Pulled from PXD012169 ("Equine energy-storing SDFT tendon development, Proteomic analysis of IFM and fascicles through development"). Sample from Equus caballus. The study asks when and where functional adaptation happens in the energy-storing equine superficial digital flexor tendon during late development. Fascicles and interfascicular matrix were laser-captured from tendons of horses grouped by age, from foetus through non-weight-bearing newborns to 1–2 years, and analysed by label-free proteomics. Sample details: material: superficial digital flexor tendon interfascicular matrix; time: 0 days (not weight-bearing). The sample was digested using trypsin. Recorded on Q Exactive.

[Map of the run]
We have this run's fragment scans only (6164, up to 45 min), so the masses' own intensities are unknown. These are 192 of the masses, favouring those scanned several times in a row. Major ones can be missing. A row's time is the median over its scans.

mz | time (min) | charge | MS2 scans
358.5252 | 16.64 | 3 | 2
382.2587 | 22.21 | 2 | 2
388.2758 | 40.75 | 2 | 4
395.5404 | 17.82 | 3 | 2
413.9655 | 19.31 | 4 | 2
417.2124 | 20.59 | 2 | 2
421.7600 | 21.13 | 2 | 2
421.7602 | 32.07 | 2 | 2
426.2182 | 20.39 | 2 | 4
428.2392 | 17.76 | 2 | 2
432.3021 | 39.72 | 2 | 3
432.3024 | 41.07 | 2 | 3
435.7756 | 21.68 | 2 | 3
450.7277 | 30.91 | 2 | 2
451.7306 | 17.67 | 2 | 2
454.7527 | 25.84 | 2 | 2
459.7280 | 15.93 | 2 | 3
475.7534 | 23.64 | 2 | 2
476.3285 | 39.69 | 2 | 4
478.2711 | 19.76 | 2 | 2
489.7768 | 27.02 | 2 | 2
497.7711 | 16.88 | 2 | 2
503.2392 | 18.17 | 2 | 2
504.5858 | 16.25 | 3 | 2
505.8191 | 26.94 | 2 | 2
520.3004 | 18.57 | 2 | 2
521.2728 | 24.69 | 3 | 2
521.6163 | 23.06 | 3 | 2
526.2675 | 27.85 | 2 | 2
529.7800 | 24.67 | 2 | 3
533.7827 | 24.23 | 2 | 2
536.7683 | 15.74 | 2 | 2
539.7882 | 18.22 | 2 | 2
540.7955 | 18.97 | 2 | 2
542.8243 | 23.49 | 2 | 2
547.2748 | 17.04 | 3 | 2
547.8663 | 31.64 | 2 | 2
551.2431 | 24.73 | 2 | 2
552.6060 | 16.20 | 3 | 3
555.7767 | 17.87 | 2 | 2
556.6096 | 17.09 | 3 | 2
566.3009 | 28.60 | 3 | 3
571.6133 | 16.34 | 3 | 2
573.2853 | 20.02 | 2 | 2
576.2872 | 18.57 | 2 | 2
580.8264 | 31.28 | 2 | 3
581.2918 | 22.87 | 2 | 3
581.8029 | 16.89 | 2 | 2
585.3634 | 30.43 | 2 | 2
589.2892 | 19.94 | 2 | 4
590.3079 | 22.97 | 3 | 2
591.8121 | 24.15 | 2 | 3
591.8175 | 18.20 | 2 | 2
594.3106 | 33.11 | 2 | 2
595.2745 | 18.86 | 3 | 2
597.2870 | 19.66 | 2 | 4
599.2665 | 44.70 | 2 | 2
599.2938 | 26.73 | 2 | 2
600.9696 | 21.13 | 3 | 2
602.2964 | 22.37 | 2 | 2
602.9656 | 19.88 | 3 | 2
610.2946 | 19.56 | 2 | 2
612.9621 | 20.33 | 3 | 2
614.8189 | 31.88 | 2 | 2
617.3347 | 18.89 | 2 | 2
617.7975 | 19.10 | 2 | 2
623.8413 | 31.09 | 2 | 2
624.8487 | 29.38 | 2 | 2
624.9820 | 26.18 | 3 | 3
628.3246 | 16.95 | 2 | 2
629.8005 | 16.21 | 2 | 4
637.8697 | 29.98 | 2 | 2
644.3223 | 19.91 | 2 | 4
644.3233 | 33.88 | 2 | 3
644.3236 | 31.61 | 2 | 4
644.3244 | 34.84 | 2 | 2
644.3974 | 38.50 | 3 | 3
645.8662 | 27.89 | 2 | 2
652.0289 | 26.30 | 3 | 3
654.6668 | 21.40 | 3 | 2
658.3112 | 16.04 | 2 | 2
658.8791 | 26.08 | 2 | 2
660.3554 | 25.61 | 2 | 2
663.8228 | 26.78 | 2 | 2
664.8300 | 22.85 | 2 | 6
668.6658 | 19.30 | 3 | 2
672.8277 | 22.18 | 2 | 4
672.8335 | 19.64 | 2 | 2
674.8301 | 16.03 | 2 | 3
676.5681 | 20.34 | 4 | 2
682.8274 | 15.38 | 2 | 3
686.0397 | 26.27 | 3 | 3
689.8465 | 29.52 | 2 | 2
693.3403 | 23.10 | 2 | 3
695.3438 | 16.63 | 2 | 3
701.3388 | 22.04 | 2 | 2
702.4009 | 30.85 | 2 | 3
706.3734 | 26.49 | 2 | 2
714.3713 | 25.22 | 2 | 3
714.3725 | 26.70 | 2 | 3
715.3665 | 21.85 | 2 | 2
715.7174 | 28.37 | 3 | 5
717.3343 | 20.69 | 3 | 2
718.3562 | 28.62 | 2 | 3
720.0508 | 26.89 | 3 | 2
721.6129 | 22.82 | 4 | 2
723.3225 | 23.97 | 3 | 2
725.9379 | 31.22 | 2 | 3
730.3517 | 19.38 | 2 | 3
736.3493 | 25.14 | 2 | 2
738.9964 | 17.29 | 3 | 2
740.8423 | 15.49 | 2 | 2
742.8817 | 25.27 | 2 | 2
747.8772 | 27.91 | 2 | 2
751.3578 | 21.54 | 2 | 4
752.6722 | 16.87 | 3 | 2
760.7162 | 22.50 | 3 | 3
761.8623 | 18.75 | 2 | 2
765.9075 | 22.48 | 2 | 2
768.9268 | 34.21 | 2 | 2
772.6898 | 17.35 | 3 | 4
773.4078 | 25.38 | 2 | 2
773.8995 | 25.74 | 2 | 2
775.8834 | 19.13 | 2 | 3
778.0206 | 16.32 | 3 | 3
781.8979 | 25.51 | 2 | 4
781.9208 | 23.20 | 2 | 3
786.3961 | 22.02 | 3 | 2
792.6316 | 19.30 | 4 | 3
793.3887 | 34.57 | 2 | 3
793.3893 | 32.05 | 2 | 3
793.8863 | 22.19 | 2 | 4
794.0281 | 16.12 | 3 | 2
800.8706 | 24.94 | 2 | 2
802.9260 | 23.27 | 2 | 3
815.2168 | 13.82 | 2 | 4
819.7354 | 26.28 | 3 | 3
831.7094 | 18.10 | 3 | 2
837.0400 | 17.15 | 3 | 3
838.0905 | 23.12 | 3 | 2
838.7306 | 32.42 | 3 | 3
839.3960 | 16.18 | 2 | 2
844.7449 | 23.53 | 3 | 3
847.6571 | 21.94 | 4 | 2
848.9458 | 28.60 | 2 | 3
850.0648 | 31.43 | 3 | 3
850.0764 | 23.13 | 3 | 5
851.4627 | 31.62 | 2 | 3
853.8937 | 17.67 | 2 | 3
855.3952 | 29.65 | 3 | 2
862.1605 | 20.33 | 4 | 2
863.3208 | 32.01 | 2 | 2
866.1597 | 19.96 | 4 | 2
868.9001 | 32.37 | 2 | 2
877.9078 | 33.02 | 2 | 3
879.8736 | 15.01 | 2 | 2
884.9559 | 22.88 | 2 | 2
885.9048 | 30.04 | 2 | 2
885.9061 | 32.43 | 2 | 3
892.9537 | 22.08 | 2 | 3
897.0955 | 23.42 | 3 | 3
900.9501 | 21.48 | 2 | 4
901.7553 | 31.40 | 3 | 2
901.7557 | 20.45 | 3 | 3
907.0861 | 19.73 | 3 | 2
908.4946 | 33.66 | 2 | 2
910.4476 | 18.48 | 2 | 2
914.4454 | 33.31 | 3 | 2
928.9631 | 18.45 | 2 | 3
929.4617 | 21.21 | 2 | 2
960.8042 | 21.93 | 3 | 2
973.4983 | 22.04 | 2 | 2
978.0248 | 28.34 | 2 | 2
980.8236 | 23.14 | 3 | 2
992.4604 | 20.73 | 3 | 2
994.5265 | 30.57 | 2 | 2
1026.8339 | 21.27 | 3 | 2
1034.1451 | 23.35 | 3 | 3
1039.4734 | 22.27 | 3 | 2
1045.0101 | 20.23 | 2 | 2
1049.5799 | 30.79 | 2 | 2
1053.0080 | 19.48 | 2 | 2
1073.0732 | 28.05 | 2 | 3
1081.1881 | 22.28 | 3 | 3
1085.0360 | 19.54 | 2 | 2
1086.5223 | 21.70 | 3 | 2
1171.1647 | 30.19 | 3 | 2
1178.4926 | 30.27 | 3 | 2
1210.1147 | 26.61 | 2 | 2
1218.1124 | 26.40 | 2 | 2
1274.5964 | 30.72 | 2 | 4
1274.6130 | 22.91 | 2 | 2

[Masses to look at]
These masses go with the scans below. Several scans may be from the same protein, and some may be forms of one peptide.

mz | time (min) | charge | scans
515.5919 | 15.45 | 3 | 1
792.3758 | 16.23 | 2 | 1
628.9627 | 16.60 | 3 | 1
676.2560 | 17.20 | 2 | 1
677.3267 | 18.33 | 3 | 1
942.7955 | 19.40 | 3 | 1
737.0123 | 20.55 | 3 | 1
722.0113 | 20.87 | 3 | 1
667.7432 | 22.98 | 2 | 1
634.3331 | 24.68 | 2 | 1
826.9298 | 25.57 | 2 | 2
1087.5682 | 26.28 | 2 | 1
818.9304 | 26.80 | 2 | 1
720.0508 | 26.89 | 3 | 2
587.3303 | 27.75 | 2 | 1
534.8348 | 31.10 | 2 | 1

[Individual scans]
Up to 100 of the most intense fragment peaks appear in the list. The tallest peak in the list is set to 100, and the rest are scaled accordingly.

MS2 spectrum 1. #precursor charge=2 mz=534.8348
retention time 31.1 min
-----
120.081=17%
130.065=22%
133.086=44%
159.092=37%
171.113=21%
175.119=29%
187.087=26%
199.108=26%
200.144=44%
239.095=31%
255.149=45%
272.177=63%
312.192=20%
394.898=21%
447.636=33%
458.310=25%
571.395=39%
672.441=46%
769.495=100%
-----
Explained peaks: 175.12 [y1 +R], 458.31 [y4 +VLA], 571.40 [y5 +L], 672.44 [y6 +T], 769.50 [y7 +P], 272.18 [a2], 171.11 [internal PT-CO], 199.11 [internal PT], 312.19 [internal LPT], 159.09 [W immonium]
Match: WLPTLVLAR, 99%
Protein: Solute carrier family 29 member 1 (SLC29A1, A0A3Q2HRQ8)

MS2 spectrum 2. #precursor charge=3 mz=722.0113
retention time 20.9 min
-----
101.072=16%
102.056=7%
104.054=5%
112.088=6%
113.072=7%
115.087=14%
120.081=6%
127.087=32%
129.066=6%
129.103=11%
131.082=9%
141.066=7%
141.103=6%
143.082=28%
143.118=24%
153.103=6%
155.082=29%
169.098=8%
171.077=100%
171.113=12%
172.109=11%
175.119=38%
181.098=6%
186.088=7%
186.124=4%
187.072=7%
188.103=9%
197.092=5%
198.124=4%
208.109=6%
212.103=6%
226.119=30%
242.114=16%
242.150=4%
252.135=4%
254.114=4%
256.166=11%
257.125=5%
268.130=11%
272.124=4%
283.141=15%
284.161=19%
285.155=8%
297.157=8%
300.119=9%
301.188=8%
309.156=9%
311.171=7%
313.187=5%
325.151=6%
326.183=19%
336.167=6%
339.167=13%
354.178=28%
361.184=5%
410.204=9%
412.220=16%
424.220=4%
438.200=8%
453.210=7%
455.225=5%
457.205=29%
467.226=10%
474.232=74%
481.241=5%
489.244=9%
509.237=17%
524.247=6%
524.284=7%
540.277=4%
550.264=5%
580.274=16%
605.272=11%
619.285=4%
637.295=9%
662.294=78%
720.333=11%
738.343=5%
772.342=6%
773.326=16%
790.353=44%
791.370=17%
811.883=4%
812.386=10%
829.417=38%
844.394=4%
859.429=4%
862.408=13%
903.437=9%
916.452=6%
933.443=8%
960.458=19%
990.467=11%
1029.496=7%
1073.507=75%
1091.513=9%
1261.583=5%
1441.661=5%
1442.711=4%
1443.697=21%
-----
Explained peaks: 175.12 [y1 +R], 361.18 [y3 +GE], 181.10 [y3²⁺], 474.23 [y4 +P(+15.99)], 605.27 [y5 +M], 662.29 [y6 +G], 790.35 [y7 +Q], 903.44 [y8 +L], 960.46 [y9 +G], 1073.51 [y10 +P(+15.99)], 155.08 [b2 +GP], 226.12 [b3 +A], 283.14 [b4 +G], 354.18 [b5 +A], 467.23 [b6 +P(+15.99)], 524.25 [b7 +G], 637.30 [b8 +P(+15.99)], 791.37 [b10 +PG], 862.41 [b11 +A], 933.44 [b12 +A], 990.47 [b13 +G], 1091.51 [b14 +T], 1261.58 [b16 +P(+15.99)G], 457.21 [y4-NH3], 772.34 [y7-H2O], 773.33 [y7-NH3], 811.88 [y17-H2O²⁺], 208.11 [b3-H2O], 336.17 [b5-H2O], 619.29 [b8-H2O], 844.39 [b11-H2O], 127.09 [a2], 198.12 [a3], 326.18 [a5], 115.09 [internal AA-CO], 129.07 [internal AG], 141.10 [internal PA-CO], 143.08 [internal AA], 143.12 [internal GL-CO], 169.10 [internal PA], 171.08 [internal P(+15.99)G], 171.11 [internal GL], 186.09 [internal QG], 187.07 [internal GE], 242.11 [internal GAP(+15.99)], 242.15 [internal LQ], 254.11 [internal GTP(+15.99)-H2O], 257.13 [internal GAAG], 268.13 [internal GP(+15.99)P], 272.12 [internal GTP(+15.99)], 284.16 [internal P(+15.99)GL], 297.16 [internal PAGA], 300.12 [internal P(+15.99)GE], 325.15 [internal GP(+15.99)PG], 339.17 [internal P(+15.99)PGA], 410.20 [internal PAGAP(+15.99)], 412.22 [internal P(+15.99)GLQ], 438.20 [internal P(+15.99)GP(+15.99)PG], 455.23 [internal PGAAGT], 509.24 [internal P(+15.99)GP(+15.99)PGA], 101.07 [Q immonium], 102.06 [E immonium], 104.05 [M immonium], 112.09 [R-NH3 immonium]
Match: GPAGAP(+15.99)GP(+15.99)PGAAGTP(+15.99)GLQGMP(+15.99)GER, 40%; else GPAGAP(+15.99)GPP(+15.99)GAAGTP(+15.99)GLQGMP(+15.99)GER, 30%
These differ only in where the modification sits.
Protein: Collagen type III alpha 1 chain (COL3A1, A0A9L0T3T3), if the peptide is right

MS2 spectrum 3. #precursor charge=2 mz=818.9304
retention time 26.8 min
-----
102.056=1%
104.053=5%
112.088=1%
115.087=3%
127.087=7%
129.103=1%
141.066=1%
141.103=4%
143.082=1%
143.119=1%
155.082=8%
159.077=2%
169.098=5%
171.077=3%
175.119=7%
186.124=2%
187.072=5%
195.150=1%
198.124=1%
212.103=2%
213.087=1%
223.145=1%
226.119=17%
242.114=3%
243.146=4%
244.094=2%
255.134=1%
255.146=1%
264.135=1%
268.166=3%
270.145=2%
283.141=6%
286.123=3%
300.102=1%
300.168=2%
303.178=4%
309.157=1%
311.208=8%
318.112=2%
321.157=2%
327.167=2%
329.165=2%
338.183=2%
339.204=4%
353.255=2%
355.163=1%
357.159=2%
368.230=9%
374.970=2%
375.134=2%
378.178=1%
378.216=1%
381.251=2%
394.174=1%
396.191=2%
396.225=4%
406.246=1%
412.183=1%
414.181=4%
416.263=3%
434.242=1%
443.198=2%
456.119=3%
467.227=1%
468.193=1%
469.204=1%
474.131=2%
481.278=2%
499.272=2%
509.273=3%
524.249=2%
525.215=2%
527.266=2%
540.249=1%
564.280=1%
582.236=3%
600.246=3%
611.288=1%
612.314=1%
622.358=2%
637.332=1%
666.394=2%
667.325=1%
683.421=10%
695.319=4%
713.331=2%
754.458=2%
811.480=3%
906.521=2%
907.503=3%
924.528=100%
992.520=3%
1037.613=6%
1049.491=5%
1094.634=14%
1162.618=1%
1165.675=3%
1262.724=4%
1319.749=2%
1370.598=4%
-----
Explained peaks: 175.12 [y1 +R], 303.18 [y3 +GA], 416.26 [y4 +I], 683.42 [y7 +PGL], 754.46 [y8 +A], 811.48 [y9 +G], 406.25 [y9²⁺], 924.53 [y10 +P(+15.99)], 1037.61 [y11 +I], 1094.63 [y12 +G], 1165.68 [y13 +A], 1262.72 [y14 +P], 1319.75 [y15 +G], 187.07 [b2 +GE], 318.11 [b3 +M], 375.13 [b4 +G], 600.25 [b7 +PAG], 713.33 [b8 +I], 666.39 [y7-NH3], 907.50 [y10-NH3], 300.10 [b3-H2O], 525.22 [b6-H2O], 582.24 [b7-H2O], 695.32 [b8-H2O], 159.08 [a2], 127.09 [internal GP-CO], 141.10 [internal PA-CO], 143.08 [internal P(+15.99)G-CO], 155.08 [internal GP], 169.10 [internal PA], 171.08 [internal P(+15.99)G], 226.12 [internal GPA], 242.11 [internal P(+15.99)GA], 268.17 [internal PGL], 283.14 [internal GPAG], 286.12 [internal MGP], 339.20 [internal PAGI], 357.16 [internal MGPA], 381.25 [internal PGLI], 396.19 [internal P(+15.99)GAPG], 509.27 [internal PAGIP(+15.99)G], 102.06 [E immonium], 104.05 [M immonium], 112.09 [R-NH3 immonium]
Match: GEMGPAGIP(+15.99)GAPGLIGAR, 90%
Protein: Collagen type III alpha 1 chain (COL3A1, A0A9L0T3T3)

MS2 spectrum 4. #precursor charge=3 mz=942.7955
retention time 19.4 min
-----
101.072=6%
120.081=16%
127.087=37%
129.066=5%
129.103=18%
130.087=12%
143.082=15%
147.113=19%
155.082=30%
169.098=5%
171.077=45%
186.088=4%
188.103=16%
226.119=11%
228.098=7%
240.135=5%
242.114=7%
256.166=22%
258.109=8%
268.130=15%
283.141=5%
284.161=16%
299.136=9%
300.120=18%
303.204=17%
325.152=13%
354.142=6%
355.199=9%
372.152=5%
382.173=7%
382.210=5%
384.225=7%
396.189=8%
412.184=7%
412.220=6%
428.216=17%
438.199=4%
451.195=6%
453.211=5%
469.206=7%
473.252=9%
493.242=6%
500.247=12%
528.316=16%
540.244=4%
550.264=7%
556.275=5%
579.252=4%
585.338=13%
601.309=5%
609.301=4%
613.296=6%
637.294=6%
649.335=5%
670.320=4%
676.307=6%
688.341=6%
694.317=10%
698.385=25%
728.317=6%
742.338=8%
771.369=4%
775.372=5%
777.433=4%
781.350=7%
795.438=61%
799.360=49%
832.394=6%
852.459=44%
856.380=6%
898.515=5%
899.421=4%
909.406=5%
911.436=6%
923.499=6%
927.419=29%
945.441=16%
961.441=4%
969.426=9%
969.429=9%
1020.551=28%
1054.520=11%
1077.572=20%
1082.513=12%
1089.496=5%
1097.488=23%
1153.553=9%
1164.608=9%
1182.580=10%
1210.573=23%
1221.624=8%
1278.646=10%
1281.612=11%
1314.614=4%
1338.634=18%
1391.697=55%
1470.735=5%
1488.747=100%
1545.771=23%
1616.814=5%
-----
Explained peaks: 147.11 [y1 +K], 303.20 [y3 +GV], 528.32 [y5 +PQ], 585.34 [y6 +G], 698.39 [y7 +P(+15.99)], 795.44 [y8 +P], 852.46 [y9 +G], 923.50 [y10 +A], 1020.55 [y11 +P], 1077.57 [y12 +G], 1164.61 [y13 +S], 1221.62 [y14 +G], 1278.65 [y15 +G], 1391.70 [y16 +P(+15.99)], 1488.75 [y17 +P], 1545.77 [y18 +G], 1616.81 [y19 +A], 129.07 [b2 +GA], 242.11 [b3 +P(+15.99)], 299.14 [b4 +G], 556.28 [b6 +EK], 613.30 [b7 +G], 742.34 [b8 +E], 799.36 [b9 +G], 856.38 [b10 +G], 927.42 [b11 +A], 1097.49 [b13 +P(+15.99)G], 1210.57 [b14 +I], 1281.61 [b15 +A], 1338.63 [b16 +G], 129.10 [y1-H2O], 130.09 [y1-NH3], 1470.74 [y17-H2O], 781.35 [b9-H2O], 909.41 [b11-H2O], 540.24 [b13-H2O²⁺], 101.07 [a2], 771.37 [a9], 899.42 [a11], 1182.58 [a14], 127.09 [internal GP-CO], 143.08 [internal P(+15.99)G-CO], 155.08 [internal GP], 169.10 [internal PA], 171.08 [internal P(+15.99)G], 186.09 [internal QG], 226.12 [internal PQ], 228.10 [internal P(+15.99)GG], 268.13 [internal GPP(+15.99)], 283.14 [internal GPQ], 284.16 [internal P(+15.99)GI], 300.12 [internal P(+15.99)GE], 325.15 [internal GPP(+15.99)G], 355.20 [internal AP(+15.99)GI], 372.15 [internal P(+15.99)GGSG], 382.21 [internal PQGV], 396.19 [internal P(+15.99)GPQ], 412.18 [internal PP(+15.99)GGS], 412.22 [internal P(+15.99)GIAG], 428.22 [internal P(+15.99)GEK], 453.21 [internal P(+15.99)GPQG], 469.21 [internal PP(+15.99)GGSG], 493.24 [internal PP(+15.99)GPQ], 550.26 [internal PP(+15.99)GPQG]
Match: GAP(+15.99)GEKGEGGAP(+15.99)GIAGPP(+15.99)GGSGPAGPP(+15.99)GPQGVK, 50%
Protein: Collagen type III alpha 1 chain (COL3A1, A0A9L0T3T3), if the peptide is right

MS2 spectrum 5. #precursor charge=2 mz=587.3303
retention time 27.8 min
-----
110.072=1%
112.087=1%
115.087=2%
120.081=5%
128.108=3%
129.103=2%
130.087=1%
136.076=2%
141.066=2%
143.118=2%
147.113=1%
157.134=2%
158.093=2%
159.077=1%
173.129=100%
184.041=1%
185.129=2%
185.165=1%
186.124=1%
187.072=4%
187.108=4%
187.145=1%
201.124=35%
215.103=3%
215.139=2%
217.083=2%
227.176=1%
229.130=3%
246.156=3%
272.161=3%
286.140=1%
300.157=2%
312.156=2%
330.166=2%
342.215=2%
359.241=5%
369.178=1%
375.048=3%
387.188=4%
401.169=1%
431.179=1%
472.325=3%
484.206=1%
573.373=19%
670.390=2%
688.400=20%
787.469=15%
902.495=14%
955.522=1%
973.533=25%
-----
Explained peaks: 246.16 [y2 +AR], 359.24 [y3 +L], 472.33 [y4 +I], 573.37 [y5 +T], 688.40 [y6 +D], 787.47 [y7 +V], 902.50 [y8 +D], 973.53 [y9 +A], 201.12 [b2 +SL], 272.16 [b3 +A], 387.19 [b4 +D], 158.09 [y1-NH3], 229.13 [y2-NH3], 342.22 [y3-NH3], 670.39 [y6-H2O], 955.52 [y9-H2O], 369.18 [b4-H2O], 173.13 [a2], 157.13 [internal LA-CO], 159.08 [internal AD-CO], 185.13 [internal LA], 187.07 [internal AD], 187.11 [internal DV-CO], 187.15 [internal TI-CO], 215.10 [internal DV], 215.14 [internal TI], 217.08 [internal DT], 227.18 [internal IL], 286.14 [internal ADV], 300.16 [internal LAD], 312.16 [internal DTI-H2O], 330.17 [internal DTI], 401.17 [internal ADVD], 431.18 [internal DVDT], 112.09 [R-NH3 immonium]
Match: SLADVDTILAR, 99%
Protein: Laminin subunit beta 2 (LAMB2, F7BK38)

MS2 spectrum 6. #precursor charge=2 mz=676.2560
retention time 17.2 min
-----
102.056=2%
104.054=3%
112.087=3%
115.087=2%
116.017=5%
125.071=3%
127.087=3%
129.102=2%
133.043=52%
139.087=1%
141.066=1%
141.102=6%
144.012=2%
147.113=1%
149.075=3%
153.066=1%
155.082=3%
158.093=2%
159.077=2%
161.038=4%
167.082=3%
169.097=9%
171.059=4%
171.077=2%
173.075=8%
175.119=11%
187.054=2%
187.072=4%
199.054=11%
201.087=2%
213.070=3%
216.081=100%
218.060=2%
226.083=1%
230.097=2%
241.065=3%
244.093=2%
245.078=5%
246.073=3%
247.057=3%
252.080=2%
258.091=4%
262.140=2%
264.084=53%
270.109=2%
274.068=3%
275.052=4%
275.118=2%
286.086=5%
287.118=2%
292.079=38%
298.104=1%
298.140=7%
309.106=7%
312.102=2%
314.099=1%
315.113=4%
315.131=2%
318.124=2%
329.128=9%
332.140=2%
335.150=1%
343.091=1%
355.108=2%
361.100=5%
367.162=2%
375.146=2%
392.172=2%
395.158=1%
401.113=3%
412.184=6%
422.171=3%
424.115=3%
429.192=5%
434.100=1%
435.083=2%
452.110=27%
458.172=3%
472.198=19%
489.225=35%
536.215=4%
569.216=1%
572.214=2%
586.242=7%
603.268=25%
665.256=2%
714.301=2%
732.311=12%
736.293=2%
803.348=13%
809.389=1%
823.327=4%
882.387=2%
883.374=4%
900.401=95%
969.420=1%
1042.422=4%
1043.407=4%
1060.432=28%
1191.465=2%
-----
Explained peaks: 175.12 [y1 +R], 335.15 [y2 +C(+57.02)], 392.17 [y3 +G], 489.23 [y4 +P], 603.27 [y5 +N], 732.31 [y6 +E], 803.35 [y7 +A], 900.40 [y8 +P], 1060.43 [y9 +C(+57.02)], 1191.47 [y10 +M], 292.08 [b2 +C(+57.02)M], 452.11 [b3 +C(+57.02)], 158.09 [y1-NH3], 318.12 [y2-NH3], 375.15 [y3-NH3], 472.20 [y4-NH3], 586.24 [y5-NH3], 714.30 [y6-H2O], 882.39 [y8-H2O], 883.37 [y8-NH3], 1042.42 [y9-H2O], 1043.41 [y9-NH3], 274.07 [b2-H2O], 434.10 [b3-H2O], 133.04 [a1], 264.08 [a2], 424.12 [a3], 127.09 [internal PG-CO], 141.10 [internal PA-CO], 155.08 [internal PG], 169.10 [internal PA], 201.09 [internal AE], 218.06 [internal GC(+57.02)], 226.08 [internal EN-H2O], 230.10 [internal C(+57.02)P-CO], 244.09 [internal EN], 258.09 [internal C(+57.02)P], 298.14 [internal PAE], 315.11 [internal PGC(+57.02)], 315.13 [internal AEN], 329.13 [internal C(+57.02)PA], 412.18 [internal PAEN], 458.17 [internal C(+57.02)PAE], 102.06 [E immonium], 104.05 [M immonium], 112.09 [R-NH3 immonium]
Match: C(+57.02)MC(+57.02)PAENPGC(+57.02)R, 99%
Protein: Fibulin-5 (FBLN5, A0A3Q2HNH8)

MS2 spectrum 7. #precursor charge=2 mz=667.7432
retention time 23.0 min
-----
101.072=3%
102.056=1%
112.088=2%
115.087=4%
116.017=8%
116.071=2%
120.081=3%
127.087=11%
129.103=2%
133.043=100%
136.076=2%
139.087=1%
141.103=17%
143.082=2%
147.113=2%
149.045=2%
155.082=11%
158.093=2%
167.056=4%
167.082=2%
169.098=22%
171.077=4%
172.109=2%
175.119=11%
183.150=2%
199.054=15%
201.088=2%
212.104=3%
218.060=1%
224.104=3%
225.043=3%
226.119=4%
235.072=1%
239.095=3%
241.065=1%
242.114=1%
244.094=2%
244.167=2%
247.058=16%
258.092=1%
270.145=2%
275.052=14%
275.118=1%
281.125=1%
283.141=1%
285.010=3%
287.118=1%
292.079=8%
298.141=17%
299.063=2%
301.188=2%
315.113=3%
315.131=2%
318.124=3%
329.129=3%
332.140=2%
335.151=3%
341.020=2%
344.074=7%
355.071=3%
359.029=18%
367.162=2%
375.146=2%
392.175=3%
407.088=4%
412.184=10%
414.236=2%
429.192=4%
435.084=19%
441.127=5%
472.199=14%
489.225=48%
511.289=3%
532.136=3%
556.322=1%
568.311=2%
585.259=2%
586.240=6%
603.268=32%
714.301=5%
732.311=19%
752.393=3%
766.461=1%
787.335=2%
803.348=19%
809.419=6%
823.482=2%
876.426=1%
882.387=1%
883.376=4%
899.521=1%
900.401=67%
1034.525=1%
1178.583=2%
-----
Compared with scan 6, the neutral mass is about 17.03 Da lighter. Recurring here: scan 6's y1, y2, y3, y4, y5, y6, y7 and y8. Shifted by that mass: that scan's b2 to 275.05, b3 to 435.08.
Explained peaks: 175.12 [y1 +R], 335.15 [y2 +C(+57.02)], 392.18 [y3 +G], 489.23 [y4 +P], 603.27 [y5 +N], 732.31 [y6 +E], 803.35 [y7 +A], 900.40 [y8 +P], 275.05 [b2 +C(+39.99)M], 435.08 [b3 +C(+57.02)], 532.14 [b4 +P], 158.09 [y1-NH3], 318.12 [y2-NH3], 375.15 [y3-NH3], 472.20 [y4-NH3], 586.24 [y5-NH3], 714.30 [y6-H2O], 882.39 [y8-H2O], 883.38 [y8-NH3], 116.02 [a1], 247.06 [a2], 407.09 [a3], 127.09 [internal PG-CO], 141.10 [internal PA-CO], 155.08 [internal PG], 169.10 [internal PA], 201.09 [internal AE], 212.10 [internal NP], 218.06 [internal GC(+57.02)], 244.09 [internal EN], 258.09 [internal C(+57.02)P], 292.08 [internal MC(+57.02)], 298.14 [internal PAE], 315.11 [internal PGC(+57.02)], 315.13 [internal AEN], 329.13 [internal C(+57.02)PA], 412.18 [internal PAEN], 102.06 [E immonium], 112.09 [R-NH3 immonium], 133.04 [C(cam) immonium]
Match: C(+39.99)MC(+57.02)PAENPGC(+57.02)R, 75%
Protein: Fibulin-5 (FBLN5, A0A3Q2HNH8), if the peptide is right

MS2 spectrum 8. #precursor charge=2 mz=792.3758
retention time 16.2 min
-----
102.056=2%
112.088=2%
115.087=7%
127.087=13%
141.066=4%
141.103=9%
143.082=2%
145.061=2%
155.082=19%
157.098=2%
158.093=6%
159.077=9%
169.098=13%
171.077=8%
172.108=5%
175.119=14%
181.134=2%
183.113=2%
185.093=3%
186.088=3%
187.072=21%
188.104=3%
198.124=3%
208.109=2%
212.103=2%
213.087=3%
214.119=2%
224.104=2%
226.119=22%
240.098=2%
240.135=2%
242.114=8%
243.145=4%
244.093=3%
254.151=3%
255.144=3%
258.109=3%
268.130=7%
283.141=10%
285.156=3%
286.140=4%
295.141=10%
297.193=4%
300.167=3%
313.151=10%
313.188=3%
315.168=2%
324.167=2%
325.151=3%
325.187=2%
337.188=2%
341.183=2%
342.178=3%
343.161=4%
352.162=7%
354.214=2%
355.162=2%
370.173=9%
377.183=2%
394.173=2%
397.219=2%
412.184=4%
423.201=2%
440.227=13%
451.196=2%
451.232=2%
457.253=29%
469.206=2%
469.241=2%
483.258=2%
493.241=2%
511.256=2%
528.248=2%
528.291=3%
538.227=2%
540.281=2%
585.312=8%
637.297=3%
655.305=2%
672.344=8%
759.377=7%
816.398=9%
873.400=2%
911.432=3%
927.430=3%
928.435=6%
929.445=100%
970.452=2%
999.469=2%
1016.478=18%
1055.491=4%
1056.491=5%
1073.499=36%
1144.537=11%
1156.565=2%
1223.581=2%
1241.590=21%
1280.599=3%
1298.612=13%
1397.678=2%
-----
Explained peaks: 175.12 [y1 +R], 457.25 [y4 +PGQ], 528.29 [y5 +A], 585.31 [y6 +G], 672.34 [y7 +S], 759.38 [y8 +S], 816.40 [y9 +G], 929.45 [y10 +P(+15.99)], 1016.48 [y11 +S], 1073.50 [y12 +G], 1144.54 [y13 +A], 1241.59 [y14 +P], 1298.61 [y15 +G], 1397.68 [y16 +V], 187.07 [b2 +GE], 286.14 [b3 +V], 343.16 [b4 +G], 511.26 [b6 +PA], 655.31 [b8 +GS], 158.09 [y1-NH3], 440.23 [y4-NH3], 911.43 [y10-H2O], 1055.49 [y12-H2O], 528.25 [y12-H2O²⁺], 1223.58 [y14-H2O], 1280.60 [y15-H2O], 268.13 [b3-H2O], 325.15 [b4-H2O], 493.24 [b6-H2O], 637.30 [b8-H2O], 159.08 [a2], 315.17 [a4], 483.26 [a6], 127.09 [internal GP-CO], 141.10 [internal PA-CO], 143.08 [internal P(+15.99)G-CO], 145.06 [internal GS], 155.08 [internal GP], 157.10 [internal VG], 169.10 [internal PA], 171.08 [internal P(+15.99)G], 186.09 [internal GQ], 226.12 [internal GPA], 240.10 [internal GSP(+15.99)-H2O], 254.15 [internal VGP], 258.11 [internal GSP(+15.99)], 283.14 [internal PGQ], 313.15 [internal PAGS], 325.19 [internal VGPA], 102.06 [E immonium], 112.09 [R-NH3 immonium], 1056.49 [y12-H2O isotope]
Match: GEVGPAGSP(+15.99)GSSGAPGQR, 90%
Protein: Collagen type III alpha 1 chain (COL3A1, A0A9L0T3T3)

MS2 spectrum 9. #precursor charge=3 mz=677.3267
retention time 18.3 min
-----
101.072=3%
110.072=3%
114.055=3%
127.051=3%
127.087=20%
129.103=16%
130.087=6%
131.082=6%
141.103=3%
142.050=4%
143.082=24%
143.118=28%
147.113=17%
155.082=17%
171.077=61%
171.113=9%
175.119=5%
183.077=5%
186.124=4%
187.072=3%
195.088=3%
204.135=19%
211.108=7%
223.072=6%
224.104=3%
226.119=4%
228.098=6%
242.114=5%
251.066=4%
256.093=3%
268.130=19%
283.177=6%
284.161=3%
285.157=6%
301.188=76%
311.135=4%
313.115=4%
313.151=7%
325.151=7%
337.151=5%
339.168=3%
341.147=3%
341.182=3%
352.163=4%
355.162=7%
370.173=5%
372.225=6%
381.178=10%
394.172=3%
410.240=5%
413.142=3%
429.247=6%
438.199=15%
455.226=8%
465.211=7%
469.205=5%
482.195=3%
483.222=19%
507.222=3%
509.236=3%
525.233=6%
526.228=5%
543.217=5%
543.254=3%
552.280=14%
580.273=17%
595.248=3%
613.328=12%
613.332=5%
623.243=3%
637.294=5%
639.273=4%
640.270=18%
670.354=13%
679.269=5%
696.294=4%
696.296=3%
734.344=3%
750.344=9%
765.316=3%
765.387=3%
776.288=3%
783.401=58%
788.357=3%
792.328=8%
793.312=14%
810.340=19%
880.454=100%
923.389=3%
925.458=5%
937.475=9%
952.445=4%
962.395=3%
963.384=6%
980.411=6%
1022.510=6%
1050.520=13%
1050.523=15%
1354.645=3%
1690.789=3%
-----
Explained peaks: 147.11 [y1 +K], 204.14 [y2 +G], 301.19 [y3 +P], 372.23 [y4 +A], 429.25 [y5 +G], 613.33 [y7 +PS], 670.35 [y8 +G], 783.40 [y9 +P(+15.99)], 880.45 [y10 +P], 937.48 [y11 +G], 1050.52 [y12 +P(+15.99)], 171.11 [b2 +GL], 284.16 [b3 +P(+15.99)], 341.18 [b4 +G], 129.10 [y1-H2O], 130.09 [y1-NH3], 186.12 [y2-H2O], 283.18 [y3-H2O], 765.39 [y9-H2O], 788.36 [y18-NH3²⁺], 143.12 [a2], 224.10 [internal GPS-H2O], 226.12 [internal GAP], 242.11 [internal GPS], 268.13 [internal P(+15.99)GP], 313.15 [internal PSGA], 325.15 [internal GPP(+15.99)G], 355.16 [internal PP(+15.99)GS], 381.18 [internal P(+15.99)GPP(+15.99)], 438.20 [internal P(+15.99)GPP(+15.99)G], 469.21 [internal PP(+15.99)GSN], 483.22 [internal P(+15.99)GPSGA], 509.24 [internal PP(+15.99)GPSG], 525.23 [internal P(+15.99)GPP(+15.99)GS], 526.23 [internal PP(+15.99)GSNG], 543.22 [internal P(+15.99)GSNGN]
Match: GLP(+15.99)GPP(+15.99)GSNGNP(+15.99)GPP(+15.99)GPSGAPGK, 70%
Protein: Collagen type III alpha 1 chain (COL3A1, A0A9L0T3T3), if the peptide is right

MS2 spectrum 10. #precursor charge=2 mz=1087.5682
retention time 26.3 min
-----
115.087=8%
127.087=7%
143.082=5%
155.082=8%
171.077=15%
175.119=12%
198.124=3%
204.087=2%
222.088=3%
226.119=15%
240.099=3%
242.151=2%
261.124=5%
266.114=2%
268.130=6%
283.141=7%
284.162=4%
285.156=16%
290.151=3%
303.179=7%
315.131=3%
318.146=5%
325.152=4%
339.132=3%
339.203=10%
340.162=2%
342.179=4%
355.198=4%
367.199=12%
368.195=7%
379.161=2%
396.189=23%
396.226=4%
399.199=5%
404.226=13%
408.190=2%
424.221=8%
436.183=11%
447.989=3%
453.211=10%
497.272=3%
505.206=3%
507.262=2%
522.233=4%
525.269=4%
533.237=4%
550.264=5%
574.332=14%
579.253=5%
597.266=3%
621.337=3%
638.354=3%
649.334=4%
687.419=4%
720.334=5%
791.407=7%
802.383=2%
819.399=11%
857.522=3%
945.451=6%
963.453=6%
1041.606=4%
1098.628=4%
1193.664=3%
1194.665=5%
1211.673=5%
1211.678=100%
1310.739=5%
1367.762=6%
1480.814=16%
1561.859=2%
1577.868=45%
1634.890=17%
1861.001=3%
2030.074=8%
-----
Explained peaks: 175.12 [y1 +R], 303.18 [y3 +GA], 404.23 [y4 +T], 574.33 [y6 +GI], 687.42 [y7 +I], 857.52 [y9 +GL], 1041.61 [y11 +PS], 1098.63 [y12 +G], 1211.67 [y13 +P(+15.99)], 1310.74 [y14 +V], 1367.76 [y15 +G], 1480.81 [y16 +P(+15.99)], 1577.87 [y17 +P], 1634.89 [y18 +G], 2030.07 [y22], 315.13 [b4], 597.27 [b7 +PQG], 963.45 [b11], 1193.66 [y13-H2O], 240.10 [b3-H2O], 522.23 [b6-H2O], 579.25 [b7-H2O], 945.45 [b11-H2O], 268.13 [internal P(+15.99)GP], 283.14 [internal GPQ], 325.15 [internal GPP(+15.99)G], 340.16 [internal GPQG], 355.20 [internal PSGL], 367.20 [internal PP(+15.99)GV], 396.19 [internal P(+15.99)GPQ], 453.21 [internal P(+15.99)GPQG], 525.27 [internal P(+15.99)GPSGL], 550.26 [internal P(+15.99)GPQGP]
Match: GSP(+15.99)GPQGPP(+15.99)GVP(+15.99)GPSGLIGITGAR, 75%
Protein: Collagen type III alpha 1 chain (COL3A1, A0A9L0T3T3), if the peptide is right

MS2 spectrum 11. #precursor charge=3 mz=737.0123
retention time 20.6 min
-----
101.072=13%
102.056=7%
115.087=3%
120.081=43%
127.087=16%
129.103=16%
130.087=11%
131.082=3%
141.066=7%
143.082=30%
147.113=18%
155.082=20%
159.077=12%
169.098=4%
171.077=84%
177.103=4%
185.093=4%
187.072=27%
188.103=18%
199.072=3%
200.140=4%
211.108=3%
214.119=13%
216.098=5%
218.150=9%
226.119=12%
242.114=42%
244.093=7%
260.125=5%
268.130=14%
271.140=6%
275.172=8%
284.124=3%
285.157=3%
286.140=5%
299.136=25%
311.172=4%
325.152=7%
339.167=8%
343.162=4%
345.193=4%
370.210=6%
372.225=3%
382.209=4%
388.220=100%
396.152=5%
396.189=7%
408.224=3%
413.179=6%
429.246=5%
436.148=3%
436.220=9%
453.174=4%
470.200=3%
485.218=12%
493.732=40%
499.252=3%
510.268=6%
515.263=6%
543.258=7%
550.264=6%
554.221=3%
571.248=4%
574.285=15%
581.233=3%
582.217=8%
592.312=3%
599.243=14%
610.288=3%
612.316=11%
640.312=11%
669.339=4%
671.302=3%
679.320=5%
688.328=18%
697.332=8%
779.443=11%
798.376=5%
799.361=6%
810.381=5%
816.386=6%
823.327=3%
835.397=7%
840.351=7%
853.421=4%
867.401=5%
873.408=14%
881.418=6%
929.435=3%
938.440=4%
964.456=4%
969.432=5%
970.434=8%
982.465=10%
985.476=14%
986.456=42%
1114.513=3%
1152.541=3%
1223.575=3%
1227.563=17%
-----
Explained peaks: 147.11 [y1 +K], 218.15 [y2 +A], 275.17 [y3 +G], 388.22 [y4 +P(+15.99)], 574.29 [y6 +GE], 688.33 [y7 +N], 816.39 [y8 +Q], 873.41 [y9 +G], 986.46 [y10 +P(+15.99)], 493.73 [y10²⁺], 1114.51 [y12 +GA], 1227.56 [y13 +P(+15.99)], 187.07 [b2 +GE], 286.14 [b3 +V], 343.16 [b4 +G], 610.29 [b7 +PP(+15.99)G], 835.40 [b10 +PAG], 982.47 [b11 +F], 1152.54 [b13 +P(+15.99)G], 1223.58 [b14 +A], 129.10 [y1-H2O], 130.09 [y1-NH3], 200.14 [y2-H2O], 370.21 [y4-H2O], 499.25 [y5-H2O], 671.30 [y7-NH3], 798.38 [y8-H2O], 799.36 [y8-NH3], 969.43 [y10-NH3], 485.22 [y10-NH3²⁺], 268.13 [b3-H2O], 325.15 [b4-H2O], 964.46 [b11-H2O], 159.08 [a2], 127.09 [internal GP-CO], 143.08 [internal P(+15.99)G-CO], 155.08 [internal GP], 169.10 [internal PA], 171.08 [internal P(+15.99)G], 185.09 [internal AP(+15.99)], 211.11 [internal PP(+15.99)], 226.12 [internal GPA], 242.11 [internal P(+15.99)GA], 299.14 [internal P(+15.99)GQ], 339.17 [internal P(+15.99)GPA], 396.19 [internal P(+15.99)GPAG], 413.18 [internal P(+15.99)GQN], 436.22 [internal PP(+15.99)GPA], 470.20 [internal P(+15.99)GQNG], 543.26 [internal P(+15.99)GPAGF], 599.24 [internal P(+15.99)GQNGE], 101.07 [Q immonium], 102.06 [E immonium], 120.08 [F immonium]
Match: GEVGPP(+15.99)GPAGFP(+15.99)GAP(+15.99)GQNGEP(+15.99)GAK, 65%
Protein: Collagen type III alpha 1 chain (COL3A1, A0A9L0T3T3), if the peptide is right

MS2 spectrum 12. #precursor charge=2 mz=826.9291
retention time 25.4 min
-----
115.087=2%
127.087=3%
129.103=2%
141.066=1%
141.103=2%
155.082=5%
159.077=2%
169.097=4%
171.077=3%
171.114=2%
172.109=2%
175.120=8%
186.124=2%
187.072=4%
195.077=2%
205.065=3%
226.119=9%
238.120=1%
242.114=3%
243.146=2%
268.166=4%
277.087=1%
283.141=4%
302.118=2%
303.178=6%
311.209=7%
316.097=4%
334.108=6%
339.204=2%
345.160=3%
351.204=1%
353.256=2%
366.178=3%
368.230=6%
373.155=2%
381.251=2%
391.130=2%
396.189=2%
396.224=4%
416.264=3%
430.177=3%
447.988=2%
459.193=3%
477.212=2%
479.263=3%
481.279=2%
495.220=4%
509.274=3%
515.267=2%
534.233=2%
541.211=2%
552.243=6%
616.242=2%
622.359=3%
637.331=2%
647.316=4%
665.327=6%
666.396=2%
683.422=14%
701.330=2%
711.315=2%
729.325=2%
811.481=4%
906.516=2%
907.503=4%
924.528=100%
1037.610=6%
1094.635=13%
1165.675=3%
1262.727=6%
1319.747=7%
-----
Relative to scan 3, the neutral mass is about 16.00 Da heavier. Shared peaks include scan 3's y7, y9, y10, y11, y12, y13, y14 and y15. Moved by the same mass: that scan's b3 to 334.11, b4 to 391.13, b7 to 616.24, b8 to 729.33.
Explained peaks: 175.12 [y1 +R], 303.18 [y3 +GA], 416.26 [y4 +I], 683.42 [y7 +PGL], 811.48 [y9 +GA], 924.53 [y10 +P(+15.99)], 1037.61 [y11 +I], 1094.64 [y12 +G], 1165.68 [y13 +A], 1262.73 [y14 +P], 1319.75 [y15 +G], 187.07 [b2 +GE], 334.11 [b3 +M(+15.99)], 391.13 [b4 +G], 616.24 [b7 +PAG], 729.33 [b8 +I], 666.40 [y7-NH3], 907.50 [y10-NH3], 316.10 [b3-H2O], 495.22 [b6-CH4SO], 541.21 [b6-H2O], 552.24 [b7-CH4SO], 665.33 [b8-CH4SO], 711.32 [b8-H2O], 159.08 [a2], 701.33 [a8], 127.09 [internal GP-CO], 141.10 [internal PA-CO], 155.08 [internal GP], 169.10 [internal PA], 171.08 [internal P(+15.99)G], 171.11 [internal GI], 205.07 [internal M(+15.99)G], 226.12 [internal GPA], 242.11 [internal P(+15.99)GA], 268.17 [internal PGL], 277.09 [internal EM(+15.99)], 283.14 [internal GPAG], 302.12 [internal M(+15.99)GP], 339.20 [internal PAGI], 373.16 [internal M(+15.99)GPA], 381.25 [internal PGLI], 396.19 [internal P(+15.99)GAPG], 509.27 [internal PAGIP(+15.99)G]
Match: GEM(+15.99)GPAGIP(+15.99)GAPGLIGAR, 90%
Protein: Collagen type III alpha 1 chain (COL3A1, A0A9L0T3T3)

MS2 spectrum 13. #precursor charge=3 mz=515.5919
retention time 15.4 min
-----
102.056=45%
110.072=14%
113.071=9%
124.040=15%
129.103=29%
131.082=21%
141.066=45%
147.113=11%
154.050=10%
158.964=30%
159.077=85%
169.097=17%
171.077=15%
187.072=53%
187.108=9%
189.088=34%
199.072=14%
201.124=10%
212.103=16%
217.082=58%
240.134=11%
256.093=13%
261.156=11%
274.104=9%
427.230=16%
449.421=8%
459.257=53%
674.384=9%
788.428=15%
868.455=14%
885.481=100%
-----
Explained peaks: 147.11 [y1 +K], 261.16 [y2 +N], 131.08 [y2²⁺], 459.26 [y4 +PT], 674.38 [y6 +SK], 788.43 [y7 +N], 885.48 [y8 +P], 187.07 [b2 +GE], 274.10 [b3 +S], 129.10 [y1-H2O], 868.46 [y8-NH3], 256.09 [b3-H2O], 159.08 [a2], 169.10 [internal AP], 187.11 [internal VS], 189.09 [internal ES-CO], 199.07 [internal ES-H2O], 212.10 [internal PN], 217.08 [internal ES], 427.23 [internal PNSK], 102.06 [E immonium]
Match: GESEVSAPNSKPTNK, 99%
Protein: Solute carrier family 29 member 1 (SLC29A1, A0A3Q2HRQ8)

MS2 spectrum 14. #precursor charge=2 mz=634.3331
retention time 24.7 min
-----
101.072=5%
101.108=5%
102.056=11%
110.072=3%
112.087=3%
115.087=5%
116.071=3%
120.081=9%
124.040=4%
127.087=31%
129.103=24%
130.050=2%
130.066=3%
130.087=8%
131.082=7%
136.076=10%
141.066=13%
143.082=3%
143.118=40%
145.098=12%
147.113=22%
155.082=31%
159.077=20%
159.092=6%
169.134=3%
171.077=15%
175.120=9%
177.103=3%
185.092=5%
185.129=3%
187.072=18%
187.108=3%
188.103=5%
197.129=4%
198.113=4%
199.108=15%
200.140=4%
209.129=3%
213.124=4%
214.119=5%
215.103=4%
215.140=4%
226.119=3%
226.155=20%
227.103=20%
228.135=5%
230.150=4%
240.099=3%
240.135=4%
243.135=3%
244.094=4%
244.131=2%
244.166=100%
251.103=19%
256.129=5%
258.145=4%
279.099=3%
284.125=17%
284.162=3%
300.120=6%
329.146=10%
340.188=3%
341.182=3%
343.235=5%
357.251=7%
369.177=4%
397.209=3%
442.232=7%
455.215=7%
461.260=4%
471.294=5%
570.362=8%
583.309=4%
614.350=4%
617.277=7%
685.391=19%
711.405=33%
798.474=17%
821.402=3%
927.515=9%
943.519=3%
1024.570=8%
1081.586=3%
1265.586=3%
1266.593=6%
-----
Explained peaks: 147.11 [y1 +K], 244.17 [y2 +P], 357.25 [y3 +L], 471.29 [y4 +N], 570.36 [y5 +V], 685.39 [y6 +D], 798.47 [y7 +L], 927.52 [y8 +E], 1024.57 [y9 +P], 1081.59 [y10 +G], 187.07 [b2 +GE], 244.09 [b3 +G], 129.10 [y1-H2O], 130.09 [y1-NH3], 226.16 [y2-H2O], 159.08 [a2], 284.13 [internal EGP], 329.15 [internal DVN], 340.19 [internal PEL], 397.21 [internal GPEL], 442.23 [internal LDVN], 455.22 [internal PELD], 101.11 [K immonium], 102.06 [E immonium]
Match: GEGPELDVNLPK, 99%
Protein: AHNAK nucleoprotein (AHNAK, A0A3Q2HJF2)

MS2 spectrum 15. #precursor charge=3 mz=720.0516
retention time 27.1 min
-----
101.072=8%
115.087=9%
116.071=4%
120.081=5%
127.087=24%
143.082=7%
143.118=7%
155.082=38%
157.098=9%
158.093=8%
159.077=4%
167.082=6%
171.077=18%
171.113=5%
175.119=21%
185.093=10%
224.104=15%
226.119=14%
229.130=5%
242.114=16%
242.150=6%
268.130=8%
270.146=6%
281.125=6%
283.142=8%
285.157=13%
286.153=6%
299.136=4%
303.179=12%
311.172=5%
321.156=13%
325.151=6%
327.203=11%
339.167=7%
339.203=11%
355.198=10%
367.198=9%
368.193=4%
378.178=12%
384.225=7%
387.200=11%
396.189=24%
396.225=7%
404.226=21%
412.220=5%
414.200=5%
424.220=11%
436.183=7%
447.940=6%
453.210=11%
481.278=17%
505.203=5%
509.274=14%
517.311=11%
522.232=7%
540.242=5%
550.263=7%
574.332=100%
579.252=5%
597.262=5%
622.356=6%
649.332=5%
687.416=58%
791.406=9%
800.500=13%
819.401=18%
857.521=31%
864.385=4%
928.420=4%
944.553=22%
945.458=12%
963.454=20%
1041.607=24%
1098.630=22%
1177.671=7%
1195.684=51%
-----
Explained peaks: 175.12 [y1 +R], 303.18 [y3 +GA], 404.23 [y4 +T], 517.31 [y5 +I], 574.33 [y6 +G], 687.42 [y7 +I], 800.50 [y8 +L], 857.52 [y9 +G], 944.55 [y10 +S], 1041.61 [y11 +P], 1098.63 [y12 +G], 1195.68 [y13 +P], 242.11 [b3 +GSP], 299.14 [b4 +G], 540.24 [b6 +P(+15.99)Q], 597.26 [b7 +G], 864.39 [b10 +PP(+15.99)G], 963.45 [b11 +V], 158.09 [y1-NH3], 229.13 [y2-NH3], 286.15 [y3-NH3], 387.20 [y4-NH3], 1177.67 [y13-H2O], 224.10 [b3-H2O], 281.13 [b4-H2O], 522.23 [b6-H2O], 579.25 [b7-H2O], 127.09 [internal PG-CO], 143.08 [internal GP(+15.99)-CO], 143.12 [internal GL-CO], 155.08 [internal PG], 157.10 [internal GV], 159.08 [internal TG], 167.08 [internal SP-H2O], 171.08 [internal GP(+15.99)], 171.11 [internal GL], 185.09 [internal SP], 268.13 [internal PGP(+15.99)], 270.15 [internal P(+15.99)GV], 283.14 [internal QGP], 311.17 [internal GVPG], 325.15 [internal GPP(+15.99)G], 339.17 [internal PGPS], 355.20 [internal PSGL], 367.20 [internal PP(+15.99)GV], 396.19 [internal PGP(+15.99)Q], 424.22 [internal P(+15.99)GVPG], 453.21 [internal PGP(+15.99)QG], 509.27 [internal PGPSGL], 550.26 [internal PGP(+15.99)QGP], 101.07 [Q immonium]
Match: GSPGP(+15.99)QGPP(+15.99)GVPGPSGLIGITGAR, 60%; else GSP(+15.99)GPQGPP(+15.99)GVPGPSGLIGITGAR, 10%
These differ only in where the modification sits.
Protein: Collagen type III alpha 1 chain (COL3A1, A0A9L0T3T3), if the peptide is right

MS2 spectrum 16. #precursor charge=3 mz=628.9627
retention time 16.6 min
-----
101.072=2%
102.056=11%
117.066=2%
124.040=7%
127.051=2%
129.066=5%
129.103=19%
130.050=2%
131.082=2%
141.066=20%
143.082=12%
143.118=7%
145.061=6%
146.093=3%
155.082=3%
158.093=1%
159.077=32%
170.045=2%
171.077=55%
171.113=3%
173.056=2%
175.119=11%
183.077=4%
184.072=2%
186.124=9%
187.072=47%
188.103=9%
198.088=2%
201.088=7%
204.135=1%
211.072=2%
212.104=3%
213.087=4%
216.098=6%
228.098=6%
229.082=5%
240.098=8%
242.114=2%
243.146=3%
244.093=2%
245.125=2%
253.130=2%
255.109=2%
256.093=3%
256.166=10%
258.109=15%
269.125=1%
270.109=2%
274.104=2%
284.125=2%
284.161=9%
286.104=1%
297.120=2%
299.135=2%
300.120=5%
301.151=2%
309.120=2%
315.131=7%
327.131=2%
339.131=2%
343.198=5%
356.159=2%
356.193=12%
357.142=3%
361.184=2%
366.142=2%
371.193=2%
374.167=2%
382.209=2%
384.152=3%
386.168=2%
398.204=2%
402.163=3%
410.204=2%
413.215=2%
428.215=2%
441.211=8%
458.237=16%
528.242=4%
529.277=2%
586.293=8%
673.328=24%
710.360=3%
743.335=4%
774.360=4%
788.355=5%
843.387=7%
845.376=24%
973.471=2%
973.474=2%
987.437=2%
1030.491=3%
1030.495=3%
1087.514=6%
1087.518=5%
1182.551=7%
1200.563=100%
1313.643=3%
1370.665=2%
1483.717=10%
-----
Explained peaks: 175.12 [y1 +R], 361.18 [y3 +GE], 458.24 [y4 +P], 529.28 [y5 +A], 586.29 [y6 +G], 673.33 [y7 +S], 788.36 [y8 +D], 845.38 [y9 +G], 973.47 [y10 +K], 1030.49 [y11 +G], 1087.51 [y12 +G], 1200.56 [y13 +P(+15.99)], 1313.64 [y14 +I], 1370.67 [y15 +G], 1483.72 [y16 +P(+15.99)], 187.07 [b2 +GE], 258.11 [b3 +A], 315.13 [b4 +G], 402.16 [b5 +S], 158.09 [y1-NH3], 441.21 [y4-NH3], 386.17 [y8-NH3²⁺], 1182.55 [y13-H2O], 240.10 [b3-H2O], 297.12 [b4-H2O], 384.15 [b5-H2O], 159.08 [a2], 374.17 [a5], 101.07 [internal AG-CO], 117.07 [internal GS-CO], 127.05 [internal GS-H2O], 129.07 [internal AG], 143.08 [internal P(+15.99)G-CO], 143.12 [internal GI-CO], 145.06 [internal GS], 155.08 [internal PG], 171.08 [internal P(+15.99)G], 171.11 [internal GI], 173.06 [internal GD], 183.08 [internal EA-H2O], 186.12 [internal GK], 198.09 [internal AGS-H2O], 201.09 [internal EA], 216.10 [internal AGS], 228.10 [internal P(+15.99)GG], 243.15 [internal GGK], 284.13 [internal PGE], 284.16 [internal P(+15.99)GI], 301.15 [internal KGD], 356.19 [internal P(+15.99)GGK], 371.19 [internal SP(+15.99)GI], 413.22 [internal P(+15.99)GGKG], 528.24 [internal P(+15.99)GGKGD], 102.06 [E immonium]
Match: GEAGSP(+15.99)GIP(+15.99)GGKGDSGAPGER, 90%
Protein: Collagen type III alpha 1 chain (COL3A1, A0A9L0T3T3)

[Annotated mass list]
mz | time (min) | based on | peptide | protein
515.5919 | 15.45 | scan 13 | GESEVSAPNSKPTNK | SLC29A1
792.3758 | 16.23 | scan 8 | GEVGPAGSP(+15.99)GSSGAPGQR | COL3A1
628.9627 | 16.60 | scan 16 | GEAGSP(+15.99)GIP(+15.99)GGKGDSGAPGER | COL3A1
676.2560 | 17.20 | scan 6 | C(+57.02)MC(+57.02)PAENPGC(+57.02)R | FBLN5
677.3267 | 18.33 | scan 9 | GLP(+15.99)GPP(+15.99)GSNGNP(+15.99)GPP(+15.99)GPSGAPGK (uncertain) | COL3A1, if the peptide is right
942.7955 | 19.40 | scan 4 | GAP(+15.99)GEKGEGGAP(+15.99)GIAGPP(+15.99)GGSGPAGPP(+15.99)GPQGVK (uncertain) | COL3A1, if the peptide is right
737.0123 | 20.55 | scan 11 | GEVGPP(+15.99)GPAGFP(+15.99)GAP(+15.99)GQNGEP(+15.99)GAK (uncertain) | COL3A1, if the peptide is right
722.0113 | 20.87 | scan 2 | GPAGAP(+15.99)GP(+15.99)PGAAGTP(+15.99)GLQGMP(+15.99)GER (only a guess) | COL3A1, if the peptide is right
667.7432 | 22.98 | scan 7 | C(+39.99)MC(+57.02)PAENPGC(+57.02)R (uncertain) | FBLN5, if the peptide is right
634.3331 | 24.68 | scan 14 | GEGPELDVNLPK | AHNAK
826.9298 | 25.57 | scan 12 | GEM(+15.99)GPAGIP(+15.99)GAPGLIGAR | COL3A1
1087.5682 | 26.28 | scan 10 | GSP(+15.99)GPQGPP(+15.99)GVP(+15.99)GPSGLIGITGAR (uncertain) | COL3A1, if the peptide is right
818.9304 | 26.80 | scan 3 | GEMGPAGIP(+15.99)GAPGLIGAR | COL3A1
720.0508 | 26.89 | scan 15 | GSPGP(+15.99)QGPP(+15.99)GVPGPSGLIGITGAR (uncertain) | COL3A1, if the peptide is right
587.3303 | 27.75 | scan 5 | SLADVDTILAR | LAMB2
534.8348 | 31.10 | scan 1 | WLPTLVLAR | SLC29A1

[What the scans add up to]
- Scans 1 and 13: 2 peptides of Solute carrier family 29 member 1 (SLC29A1, A0A3Q2HRQ8). These scans cover residues 356-370 and 452-460 of its 548 residues.
- Scans 3, 8, 12 and 16: 3 peptides of Collagen type III alpha 1 chain (COL3A1, A0A9L0T3T3). These scans cover residues 348-365, 393-410 and 660-680 of its 1463 residues. Scans 2, 4, 9, 10, 11 and 15 may belong here too.